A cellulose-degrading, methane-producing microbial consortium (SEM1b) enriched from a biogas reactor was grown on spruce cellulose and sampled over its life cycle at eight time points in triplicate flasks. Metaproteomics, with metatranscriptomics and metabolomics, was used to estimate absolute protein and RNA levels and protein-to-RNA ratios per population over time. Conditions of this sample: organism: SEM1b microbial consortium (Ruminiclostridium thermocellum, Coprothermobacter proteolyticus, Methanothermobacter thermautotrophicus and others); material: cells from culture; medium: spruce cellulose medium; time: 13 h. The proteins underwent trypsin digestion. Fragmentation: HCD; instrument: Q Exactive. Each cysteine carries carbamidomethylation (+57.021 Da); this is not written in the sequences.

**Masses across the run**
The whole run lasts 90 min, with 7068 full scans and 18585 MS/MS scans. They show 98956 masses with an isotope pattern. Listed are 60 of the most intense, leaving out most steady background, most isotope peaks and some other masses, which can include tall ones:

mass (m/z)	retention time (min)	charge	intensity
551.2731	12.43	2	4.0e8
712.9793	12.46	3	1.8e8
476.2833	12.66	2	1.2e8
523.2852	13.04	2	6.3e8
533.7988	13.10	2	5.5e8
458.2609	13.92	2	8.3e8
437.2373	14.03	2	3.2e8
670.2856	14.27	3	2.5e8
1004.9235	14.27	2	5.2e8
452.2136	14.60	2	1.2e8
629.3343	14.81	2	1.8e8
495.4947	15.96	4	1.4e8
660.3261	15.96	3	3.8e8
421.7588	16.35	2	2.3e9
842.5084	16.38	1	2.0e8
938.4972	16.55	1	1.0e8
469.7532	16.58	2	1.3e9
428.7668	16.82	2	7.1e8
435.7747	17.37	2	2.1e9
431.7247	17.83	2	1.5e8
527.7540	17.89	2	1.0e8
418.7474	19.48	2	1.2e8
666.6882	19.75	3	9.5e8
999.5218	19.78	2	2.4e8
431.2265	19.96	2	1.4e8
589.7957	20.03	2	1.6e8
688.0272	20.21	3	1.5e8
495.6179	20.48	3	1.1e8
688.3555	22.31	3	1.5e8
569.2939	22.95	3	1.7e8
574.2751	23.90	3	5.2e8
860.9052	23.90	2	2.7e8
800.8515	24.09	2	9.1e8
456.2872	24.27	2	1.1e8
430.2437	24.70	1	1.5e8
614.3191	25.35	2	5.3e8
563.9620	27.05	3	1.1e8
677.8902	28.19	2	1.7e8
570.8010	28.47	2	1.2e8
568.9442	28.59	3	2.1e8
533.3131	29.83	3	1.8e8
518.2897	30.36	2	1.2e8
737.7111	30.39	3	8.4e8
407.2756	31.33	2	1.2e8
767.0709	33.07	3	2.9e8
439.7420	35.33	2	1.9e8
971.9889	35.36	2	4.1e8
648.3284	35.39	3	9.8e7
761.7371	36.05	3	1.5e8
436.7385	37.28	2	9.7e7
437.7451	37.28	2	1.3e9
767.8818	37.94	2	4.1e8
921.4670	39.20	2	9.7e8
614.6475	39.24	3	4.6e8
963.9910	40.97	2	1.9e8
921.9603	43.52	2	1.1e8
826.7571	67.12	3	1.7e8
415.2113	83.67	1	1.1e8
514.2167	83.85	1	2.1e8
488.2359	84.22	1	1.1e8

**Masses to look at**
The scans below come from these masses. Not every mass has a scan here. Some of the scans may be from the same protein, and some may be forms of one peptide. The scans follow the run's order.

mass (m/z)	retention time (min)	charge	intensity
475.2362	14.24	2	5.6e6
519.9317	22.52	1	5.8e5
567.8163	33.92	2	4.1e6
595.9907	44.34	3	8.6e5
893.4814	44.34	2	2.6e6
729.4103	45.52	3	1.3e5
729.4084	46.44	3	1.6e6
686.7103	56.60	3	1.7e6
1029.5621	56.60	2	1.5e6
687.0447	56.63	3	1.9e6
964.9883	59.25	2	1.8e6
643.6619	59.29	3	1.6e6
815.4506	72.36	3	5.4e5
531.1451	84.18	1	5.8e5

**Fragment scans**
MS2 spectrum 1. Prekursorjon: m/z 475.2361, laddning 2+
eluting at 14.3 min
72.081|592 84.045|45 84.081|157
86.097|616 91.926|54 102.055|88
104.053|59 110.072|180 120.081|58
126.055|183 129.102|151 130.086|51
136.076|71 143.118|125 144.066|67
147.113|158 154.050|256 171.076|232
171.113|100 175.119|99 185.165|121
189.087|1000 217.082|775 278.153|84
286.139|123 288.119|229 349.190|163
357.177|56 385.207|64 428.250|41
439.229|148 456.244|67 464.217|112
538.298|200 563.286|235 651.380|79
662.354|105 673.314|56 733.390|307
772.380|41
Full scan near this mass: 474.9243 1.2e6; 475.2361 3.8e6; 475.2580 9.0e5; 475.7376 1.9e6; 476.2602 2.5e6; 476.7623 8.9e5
Proposed peptides: {"SEAVVDAMK": "confident, 99%"}
Protein: Hydro-lyase, Fe-S type, tartrate/fumarate subfamily, beta subunit (Cthe_3091, A3DK07, Acetivibrio thermocellus)
Fragment matches:
- immonium V, 72.081
- immonium E-H2O, 84.045
- immonium K-NH3, 84.081
- immonium E, 102.055
- immonium M, 104.053
- y1-H2O, 129.102
- y1-NH3, 130.086
- int(AV-CO), 143.118
- y1, 147.113
- int(AV), 171.113
- a2, 189.087
- b2, 217.082
- y2, 278.153
- int(VDA), 286.139
- b3, 288.119
- y3, 349.190
- int(AVVD), 385.207
- y4, 464.217
- y5, 563.286
- y6, 662.354
- y7, 733.390
Probably mixed in: KAEEAGSVIVYTR/3 at m/z 474.92, with y1 175.119, y3 439.229, y4 538.298, y5 651.380, b7 673.314, b8 772.380

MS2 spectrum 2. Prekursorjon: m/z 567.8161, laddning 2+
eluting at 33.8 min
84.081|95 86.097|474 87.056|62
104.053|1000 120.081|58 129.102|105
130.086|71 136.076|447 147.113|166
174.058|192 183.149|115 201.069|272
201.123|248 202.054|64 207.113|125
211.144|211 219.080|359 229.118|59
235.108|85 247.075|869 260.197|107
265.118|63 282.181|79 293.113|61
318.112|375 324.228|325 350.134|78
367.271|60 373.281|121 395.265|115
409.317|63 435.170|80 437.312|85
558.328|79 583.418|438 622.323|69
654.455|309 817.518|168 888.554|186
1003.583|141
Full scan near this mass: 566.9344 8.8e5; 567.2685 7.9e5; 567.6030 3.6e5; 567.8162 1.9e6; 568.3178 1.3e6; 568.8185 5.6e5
Proposed peptides: {"MDAYAPLLIK": "confident, 99%"}
Protein: Hydro-lyase, Fe-S type, tartrate/fumarate subfamily, beta subunit (Cthe_3091, A3DK07, Acetivibrio thermocellus)
Fragment matches:
- immonium K-NH3, 84.081
- immonium L/I, 86.097
- immonium M, 104.053
- y1-H2O, 129.102
- y1-NH3, 130.086
- immonium Y, 136.076
- y1, 147.113
- int(PL-CO), 183.149
- int(AY-CO), 207.113
- int(PL), 211.144
- a2, 219.080
- int(AY), 235.108
- b2, 247.075
- y2, 260.197
- int(APL), 282.181
- b3, 318.112
- int(PLL), 324.228
- int(DAY), 350.134
- y3, 373.281
- int(APLL), 395.265
- int(PLLI), 437.312
- y5, 583.418
- y6, 654.455
- y7, 817.518
- y8, 888.554
- y9, 1003.583

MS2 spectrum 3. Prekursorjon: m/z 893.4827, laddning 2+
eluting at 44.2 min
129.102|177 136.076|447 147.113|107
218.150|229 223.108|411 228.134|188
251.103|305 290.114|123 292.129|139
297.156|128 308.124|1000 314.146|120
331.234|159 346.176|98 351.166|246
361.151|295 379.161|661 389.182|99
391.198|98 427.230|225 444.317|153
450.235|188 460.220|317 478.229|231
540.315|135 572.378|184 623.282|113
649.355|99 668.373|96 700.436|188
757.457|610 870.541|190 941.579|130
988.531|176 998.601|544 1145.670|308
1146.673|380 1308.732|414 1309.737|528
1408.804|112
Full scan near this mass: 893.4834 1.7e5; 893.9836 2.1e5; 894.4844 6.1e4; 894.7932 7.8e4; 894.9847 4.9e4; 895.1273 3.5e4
Proposed peptides: {"SYGAVYFGAIGGAGALIAK": "confident, 99%"}
Protein: Hydro-lyase, Fe-S type, tartrate/fumarate subfamily, beta subunit (Cthe_3091, A3DK07, Acetivibrio thermocellus)
Fragment matches:
- y1-H2O, 129.102
- immonium Y, 136.076
- y1, 147.113
- y2, 218.150
- a2, 223.108
- int(GAV), 228.134
- b2, 251.103
- b3-H2O, 290.114
- int(YGA), 292.129
- b3, 308.124
- y3, 331.234
- a4, 351.166
- b4-H2O, 361.151
- b4, 379.161
- int(YGAV), 391.198
- y4, 444.317
- a5, 450.235
- b5-H2O, 460.220
- b5, 478.229
- y6, 572.378
- b6-H2O, 623.282
- y8, 700.436
- y9, 757.457
- y10, 870.541
- y11, 941.579
- y12, 998.601
- y13, 1145.670
- y13 isotope, 1146.673
- y14, 1308.732
- y14 isotope, 1309.737

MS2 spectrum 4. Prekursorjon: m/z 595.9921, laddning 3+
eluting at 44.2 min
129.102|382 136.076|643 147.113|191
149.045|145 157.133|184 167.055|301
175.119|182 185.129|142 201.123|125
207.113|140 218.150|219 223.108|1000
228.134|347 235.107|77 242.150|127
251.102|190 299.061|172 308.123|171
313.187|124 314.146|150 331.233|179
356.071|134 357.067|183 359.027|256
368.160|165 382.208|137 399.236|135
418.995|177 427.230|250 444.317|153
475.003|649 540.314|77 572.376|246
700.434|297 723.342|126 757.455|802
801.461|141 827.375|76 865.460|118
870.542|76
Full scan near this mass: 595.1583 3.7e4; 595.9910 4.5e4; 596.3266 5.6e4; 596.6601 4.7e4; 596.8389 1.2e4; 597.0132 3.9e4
Same neutral mass as scan 3, at another charge and at about the same time. Recurring here: scan 3's y1, y2, y3, y4, y6, y8, y9 and y10.
Proposed peptides: {"SYGAVYFGAIGGAGALIAK": "confident, 99%"}
Protein: Hydro-lyase, Fe-S type, tartrate/fumarate subfamily, beta subunit (Cthe_3091, A3DK07, Acetivibrio thermocellus)
Fragment matches:
- y1-H2O, 129.102
- immonium Y, 136.076
- y1, 147.113
- int(AI-CO), 157.133
- int(AI), 185.129
- y2-NH3, 201.123
- y2, 218.150
- a2, 223.108
- int(GAV), 228.134
- int(GAI), 242.150
- b2, 251.102
- b3, 308.123
- int(AGAL), 313.187
- y3, 331.233
- int(YFG), 368.160
- y4, 444.317
- y6, 572.376
- y8, 700.434
- y9, 757.455
- b8-H2O, 827.375
- y10, 870.542

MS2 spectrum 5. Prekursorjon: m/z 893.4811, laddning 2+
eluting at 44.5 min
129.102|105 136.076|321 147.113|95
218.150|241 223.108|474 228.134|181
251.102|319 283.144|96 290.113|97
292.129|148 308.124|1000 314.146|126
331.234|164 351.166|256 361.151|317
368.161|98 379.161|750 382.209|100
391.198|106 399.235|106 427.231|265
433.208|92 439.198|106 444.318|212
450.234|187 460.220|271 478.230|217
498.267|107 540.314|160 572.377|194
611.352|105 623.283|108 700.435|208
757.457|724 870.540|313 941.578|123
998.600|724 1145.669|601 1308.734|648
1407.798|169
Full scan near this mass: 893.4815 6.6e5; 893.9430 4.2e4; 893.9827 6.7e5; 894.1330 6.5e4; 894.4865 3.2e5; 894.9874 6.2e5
Same precursor as scan 3 and at about the same time. Recurring here: that scan's y6, y8, y9, y10, y11, y12, y13 and y14.
Proposed peptides: {"SYGAVYFGAIGGAGALIAK": "confident, 99%"}
Protein: Hydro-lyase, Fe-S type, tartrate/fumarate subfamily, beta subunit (Cthe_3091, A3DK07, Acetivibrio thermocellus)
Fragment matches:
- y1-H2O, 129.102
- immonium Y, 136.076
- y1, 147.113
- y2, 218.150
- a2, 223.108
- int(GAV), 228.134
- b2, 251.102
- b3-H2O, 290.113
- int(YGA), 292.129
- b3, 308.124
- y3, 331.234
- a4, 351.166
- b4-H2O, 361.151
- int(YFG), 368.161
- b4, 379.161
- int(YGAV), 391.198
- int(YFGA), 439.198
- y4, 444.318
- a5, 450.234
- b5-H2O, 460.220
- b5, 478.230
- y6, 572.377
- b6-H2O, 623.283
- y8, 700.435
- y9, 757.457
- y10, 870.540
- y11, 941.578
- y12, 998.600
- y13, 1145.669
- y14, 1308.734
- y15, 1407.798

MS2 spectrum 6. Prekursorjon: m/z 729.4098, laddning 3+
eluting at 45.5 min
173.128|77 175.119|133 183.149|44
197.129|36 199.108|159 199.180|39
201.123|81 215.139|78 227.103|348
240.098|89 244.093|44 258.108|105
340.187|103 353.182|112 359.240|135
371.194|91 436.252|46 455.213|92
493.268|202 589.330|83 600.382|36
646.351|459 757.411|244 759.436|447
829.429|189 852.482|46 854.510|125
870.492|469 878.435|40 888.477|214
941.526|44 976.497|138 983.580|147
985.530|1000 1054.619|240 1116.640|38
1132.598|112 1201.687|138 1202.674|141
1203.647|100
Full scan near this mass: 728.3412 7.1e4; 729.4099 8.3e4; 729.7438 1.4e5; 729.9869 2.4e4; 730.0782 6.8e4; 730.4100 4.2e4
Proposed peptides: {"KSIVAEELIAFPELGTEAIR": "confident, 99%"}
Protein: Hydro-lyase, Fe-S type, tartrate/fumarate subfamily, beta subunit (Cthe_3091, A3DK07, Acetivibrio thermocellus)
Fragment matches:
- int(SI-CO), 173.128
- y1, 175.119
- b2-NH3, 199.108
- int(SI), 201.123
- int(PE), 227.103
- int(PEL), 340.187
- y3, 359.240
- y9²⁺, 493.268
- y5, 589.330
- y6, 646.351
- b7, 757.411
- y7, 759.436
- b8-H2O, 852.482
- b8, 870.492
- y8, 888.477
- b9, 983.580
- y9, 985.530
- b10, 1054.619
- y10, 1132.598
- b11, 1201.687
- y11, 1203.647

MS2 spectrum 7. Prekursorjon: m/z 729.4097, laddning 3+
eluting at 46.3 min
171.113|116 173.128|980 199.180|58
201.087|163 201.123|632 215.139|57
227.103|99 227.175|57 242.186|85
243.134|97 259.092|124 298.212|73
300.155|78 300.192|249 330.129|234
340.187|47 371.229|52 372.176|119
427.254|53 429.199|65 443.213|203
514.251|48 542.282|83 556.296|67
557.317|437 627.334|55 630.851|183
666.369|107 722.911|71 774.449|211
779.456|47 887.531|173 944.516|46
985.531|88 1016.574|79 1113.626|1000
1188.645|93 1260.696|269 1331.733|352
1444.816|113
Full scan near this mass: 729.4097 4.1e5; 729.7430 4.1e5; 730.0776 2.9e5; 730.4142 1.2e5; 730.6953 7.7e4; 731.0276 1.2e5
Proposed peptides: {"SIVAEELIAFPELGTEAIRK": "confident, 99%"}
Protein: Hydro-lyase, Fe-S type, tartrate/fumarate subfamily, beta subunit (Cthe_3091, A3DK07, Acetivibrio thermocellus)
Fragment matches:
- int(VA), 171.113
- a2, 173.128
- int(LI-CO), 199.180
- int(AE), 201.087
- b2, 201.123
- int(EL-CO), 215.139
- int(PE), 227.103
- int(LI), 227.175
- int(EL), 243.134
- int(EE), 259.092
- int(LIA), 298.212
- int(VAE), 300.155
- b3, 300.192
- int(AEE), 330.129
- int(PEL), 340.187
- b4, 371.229
- int(EEL), 372.176
- int(ELIA), 427.254
- int(VAEE), 429.199
- int(AEEL), 443.213
- y10²⁺, 557.317
- y11²⁺, 630.851
- y12²⁺, 666.369
- y13²⁺, 722.911
- y7, 774.449
- y14²⁺, 779.456
- y8, 887.531
- y9, 1016.574
- y10, 1113.626
- y11, 1260.696
- y12, 1331.733
- y13, 1444.816

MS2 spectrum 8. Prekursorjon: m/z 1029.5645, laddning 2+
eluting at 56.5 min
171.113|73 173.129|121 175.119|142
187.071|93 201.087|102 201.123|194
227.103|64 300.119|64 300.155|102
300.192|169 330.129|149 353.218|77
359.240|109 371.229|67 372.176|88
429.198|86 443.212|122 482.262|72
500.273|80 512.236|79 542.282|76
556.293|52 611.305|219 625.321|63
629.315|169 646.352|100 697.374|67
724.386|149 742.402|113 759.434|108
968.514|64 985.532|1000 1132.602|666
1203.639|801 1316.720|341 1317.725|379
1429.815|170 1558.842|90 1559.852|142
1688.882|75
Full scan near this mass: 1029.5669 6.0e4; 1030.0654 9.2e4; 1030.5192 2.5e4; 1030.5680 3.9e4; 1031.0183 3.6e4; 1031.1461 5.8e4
Relative to scan 7, the neutral mass is about 128.09 Da lighter. Recurring here: scan 7's b2, b3 and b4. Moved by the same mass: scan 7's y7 to 646.352 (y6 here), y8 to 759.434 (y7 here), y10 to 985.532 (y9 here), y11 to 1132.602 (y10 here), y12 to 1203.639 (y11 here).
Proposed peptides: {"SIVAEELIAFPELGTEAIR": "confident, 99%"}
Protein: Hydro-lyase, Fe-S type, tartrate/fumarate subfamily, beta subunit (Cthe_3091, A3DK07, Acetivibrio thermocellus)
Fragment matches:
- int(VA), 171.113
- a2, 173.129
- y1, 175.119
- int(AE), 201.087
- b2, 201.123
- int(PE), 227.103
- int(VAE), 300.155
- b3, 300.192
- int(AEE), 330.129
- b4-H2O, 353.218
- y3, 359.240
- b4, 371.229
- int(EEL), 372.176
- int(VAEE), 429.198
- int(AEEL), 443.212
- b5-H2O, 482.262
- b5, 500.273
- b6-H2O, 611.305
- b6, 629.315
- y6, 646.352
- b7-H2O, 724.386
- b7, 742.402
- y7, 759.434
- y9-NH3, 968.514
- y9, 985.532
- y10, 1132.602
- y11, 1203.639
- y12, 1316.720
- y12 isotope, 1317.725
- y13, 1429.815
- y14, 1558.842
- y14 isotope, 1559.852

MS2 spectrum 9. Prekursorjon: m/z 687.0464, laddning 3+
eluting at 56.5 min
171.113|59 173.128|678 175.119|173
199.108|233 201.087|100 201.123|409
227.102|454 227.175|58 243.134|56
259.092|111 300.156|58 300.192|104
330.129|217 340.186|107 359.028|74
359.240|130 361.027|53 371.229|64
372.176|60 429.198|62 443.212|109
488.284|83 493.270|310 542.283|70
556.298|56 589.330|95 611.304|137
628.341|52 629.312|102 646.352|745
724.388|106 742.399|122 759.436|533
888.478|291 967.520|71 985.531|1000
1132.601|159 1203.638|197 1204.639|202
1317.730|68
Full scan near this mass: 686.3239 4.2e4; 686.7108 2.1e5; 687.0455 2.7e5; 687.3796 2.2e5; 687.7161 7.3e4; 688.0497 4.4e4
Proposed peptides: {"SIVAEELIAFPELGTEAIR as its M+1 isotope": "confident, 99%"}
Protein: Hydro-lyase, Fe-S type, tartrate/fumarate subfamily, beta subunit (Cthe_3091, A3DK07, Acetivibrio thermocellus)
Fragment matches:
- int(VA), 171.113
- a2, 173.128
- y1, 175.119
- int(PE-CO), 199.108
- int(AE), 201.087
- b2, 201.123
- int(PE), 227.102
- int(LI), 227.175
- int(EL), 243.134
- int(EE), 259.092
- int(VAE), 300.156
- b3, 300.192
- int(AEE), 330.129
- int(PEL), 340.186
- y3, 359.240
- b4, 371.229
- int(EEL), 372.176
- int(VAEE), 429.198
- int(AEEL), 443.212
- y4, 488.284
- y9²⁺, 493.270
- y5, 589.330
- b6-H2O, 611.304
- y6-H2O, 628.341
- b6, 629.312
- y6, 646.352
- b7-H2O, 724.388
- b7, 742.399
- y7, 759.436
- y8, 888.478
- y9-H2O, 967.520
- y9, 985.531
- y10, 1132.601
- y11, 1203.638
- y11 isotope, 1204.639

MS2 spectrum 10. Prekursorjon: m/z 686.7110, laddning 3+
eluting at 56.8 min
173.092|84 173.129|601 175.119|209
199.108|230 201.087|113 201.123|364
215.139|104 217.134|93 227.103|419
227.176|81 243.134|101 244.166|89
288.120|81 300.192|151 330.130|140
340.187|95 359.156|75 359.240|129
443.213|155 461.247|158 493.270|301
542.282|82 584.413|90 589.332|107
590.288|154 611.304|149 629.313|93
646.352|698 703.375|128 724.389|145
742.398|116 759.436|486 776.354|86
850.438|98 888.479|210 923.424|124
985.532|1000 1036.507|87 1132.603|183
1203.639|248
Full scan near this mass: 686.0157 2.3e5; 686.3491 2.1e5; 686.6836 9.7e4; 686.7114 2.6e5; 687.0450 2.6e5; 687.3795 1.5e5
The same neutral mass as scan 8, at another charge and at about the same time. Shared peaks include scan 8's b7, y1, y3, y6, y7, y9, y10 and y11.
Proposed peptides: {"SIVAEELIAFPELGTEAIR": "confident, 99%"}
Protein: Hydro-lyase, Fe-S type, tartrate/fumarate subfamily, beta subunit (Cthe_3091, A3DK07, Acetivibrio thermocellus)
Fragment matches:
- int(AE-CO), 173.092
- a2, 173.129
- y1, 175.119
- int(PE-CO), 199.108
- int(AE), 201.087
- b2, 201.123
- int(EL-CO), 215.139
- int(PE), 227.103
- int(LI), 227.176
- int(EL), 243.134
- int(GTE), 288.120
- b3, 300.192
- int(AEE), 330.130
- int(PEL), 340.187
- int(GTEA), 359.156
- y3, 359.240
- int(AEEL), 443.213
- y9²⁺, 493.270
- y5, 589.332
- b6-H2O, 611.304
- b6, 629.313
- y6, 646.352
- b7-H2O, 724.389
- b7, 742.398
- y7, 759.436
- y8, 888.479
- y9, 985.532
- y10, 1132.603
- y11, 1203.639

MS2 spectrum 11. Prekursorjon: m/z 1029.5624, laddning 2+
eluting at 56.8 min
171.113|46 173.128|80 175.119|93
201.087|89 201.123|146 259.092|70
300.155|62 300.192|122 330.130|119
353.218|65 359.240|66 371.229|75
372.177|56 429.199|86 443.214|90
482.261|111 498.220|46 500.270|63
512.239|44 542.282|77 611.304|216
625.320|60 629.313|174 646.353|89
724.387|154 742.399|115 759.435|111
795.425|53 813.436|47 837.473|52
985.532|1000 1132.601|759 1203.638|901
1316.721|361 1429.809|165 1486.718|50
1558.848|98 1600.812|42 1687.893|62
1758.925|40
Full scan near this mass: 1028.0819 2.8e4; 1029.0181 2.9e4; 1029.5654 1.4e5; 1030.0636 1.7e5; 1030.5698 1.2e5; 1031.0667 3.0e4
Same neutral mass as scan 10, in a different charge state and at about the same time. Shared peaks include scan 10's b7, y1, y3, y6, y7, y9, y10 and y11.
Proposed peptides: {"SIVAEELIAFPELGTEAIR": "confident, 99%"}
Protein: Hydro-lyase, Fe-S type, tartrate/fumarate subfamily, beta subunit (Cthe_3091, A3DK07, Acetivibrio thermocellus)
Fragment matches:
- int(VA), 171.113
- a2, 173.128
- y1, 175.119
- int(AE), 201.087
- b2, 201.123
- int(EE), 259.092
- int(VAE), 300.155
- b3, 300.192
- int(AEE), 330.130
- b4-H2O, 353.218
- y3, 359.240
- b4, 371.229
- int(EEL), 372.177
- int(VAEE), 429.199
- int(AEEL), 443.214
- b5-H2O, 482.261
- b5, 500.270
- b6-H2O, 611.304
- b6, 629.313
- y6, 646.353
- b7-H2O, 724.387
- b7, 742.399
- y7, 759.435
- b8-H2O, 837.473
- y9, 985.532
- y10, 1132.601
- y11, 1203.638
- y12, 1316.721
- y13, 1429.809
- y14, 1558.848
- y15, 1687.893
- y16, 1758.925

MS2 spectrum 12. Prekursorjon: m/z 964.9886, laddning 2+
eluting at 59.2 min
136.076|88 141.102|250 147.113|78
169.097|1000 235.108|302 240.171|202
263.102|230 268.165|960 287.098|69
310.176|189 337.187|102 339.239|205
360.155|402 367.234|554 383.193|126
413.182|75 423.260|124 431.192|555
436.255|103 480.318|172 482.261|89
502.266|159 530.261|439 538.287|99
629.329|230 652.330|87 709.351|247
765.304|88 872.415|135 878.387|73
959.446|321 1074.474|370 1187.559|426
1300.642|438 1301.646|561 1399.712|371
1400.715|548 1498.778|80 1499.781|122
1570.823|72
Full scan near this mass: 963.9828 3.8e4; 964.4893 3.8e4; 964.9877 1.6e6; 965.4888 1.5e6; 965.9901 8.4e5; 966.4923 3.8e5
Proposed peptides: {"DFPAVVIIDSYGNDLYK": "confident, 99%"}
Protein: Hydro-lyase, Fe-S type, tartrate/fumarate subfamily, beta subunit (Cthe_3091, A3DK07, Acetivibrio thermocellus)
Fragment matches:
- immonium Y, 136.076
- int(PA-CO), 141.102
- y1, 147.113
- int(PA), 169.097
- a2, 235.108
- b2, 263.102
- int(PAV), 268.165
- int(GND), 287.098
- y2, 310.176
- b3, 360.155
- int(PAVV), 367.234
- b4-H2O, 413.182
- y3, 423.260
- b4, 431.192
- int(PAVVI), 480.318
- a5, 502.266
- b5, 530.261
- y4, 538.287
- b6, 629.329
- y5, 652.330
- y6, 709.351
- y7, 872.415
- y8, 959.446
- y9, 1074.474
- y10, 1187.559
- y11, 1300.642
- y11 isotope, 1301.646
- y12, 1399.712
- y12 isotope, 1400.715
- y13, 1498.778
- y13 isotope, 1499.781

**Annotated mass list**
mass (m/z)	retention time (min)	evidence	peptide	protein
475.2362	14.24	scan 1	SEAVVDAMK	Hydro-lyase, Fe-S type, tartrate/fumarate subfamily, beta subunit (A3DK07)
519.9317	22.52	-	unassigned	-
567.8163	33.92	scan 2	MDAYAPLLIK	Hydro-lyase, Fe-S type, tartrate/fumarate subfamily, beta subunit (A3DK07)
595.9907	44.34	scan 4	SYGAVYFGAIGGAGALIAK	Hydro-lyase, Fe-S type, tartrate/fumarate subfamily, beta subunit (A3DK07)
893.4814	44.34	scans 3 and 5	SYGAVYFGAIGGAGALIAK	Hydro-lyase, Fe-S type, tartrate/fumarate subfamily, beta subunit (A3DK07)
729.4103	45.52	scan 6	KSIVAEELIAFPELGTEAIR	Hydro-lyase, Fe-S type, tartrate/fumarate subfamily, beta subunit (A3DK07)
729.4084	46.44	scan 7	SIVAEELIAFPELGTEAIRK	Hydro-lyase, Fe-S type, tartrate/fumarate subfamily, beta subunit (A3DK07)
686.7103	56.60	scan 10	SIVAEELIAFPELGTEAIR	Hydro-lyase, Fe-S type, tartrate/fumarate subfamily, beta subunit (A3DK07)
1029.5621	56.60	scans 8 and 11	SIVAEELIAFPELGTEAIR	Hydro-lyase, Fe-S type, tartrate/fumarate subfamily, beta subunit (A3DK07)
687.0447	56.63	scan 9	SIVAEELIAFPELGTEAIR as its M+1 isotope	Hydro-lyase, Fe-S type, tartrate/fumarate subfamily, beta subunit (A3DK07)
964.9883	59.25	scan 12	DFPAVVIIDSYGNDLYK	Hydro-lyase, Fe-S type, tartrate/fumarate subfamily, beta subunit (A3DK07)
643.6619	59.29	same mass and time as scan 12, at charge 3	DFPAVVIIDSYGNDLYK	Hydro-lyase, Fe-S type, tartrate/fumarate subfamily, beta subunit (A3DK07)
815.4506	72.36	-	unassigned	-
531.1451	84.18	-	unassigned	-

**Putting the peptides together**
- Scans 1, 2, 3, 4, 5, 6, 7, 8, 9, 10, 11 and 12: 7 peptides of Hydro-lyase, Fe-S type, tartrate/fumarate subfamily, beta subunit (Cthe_3091, A3DK07, Acetivibrio thermocellus). These scans cover residues 84-93, 106-153 and 158-174 of its 185 residues.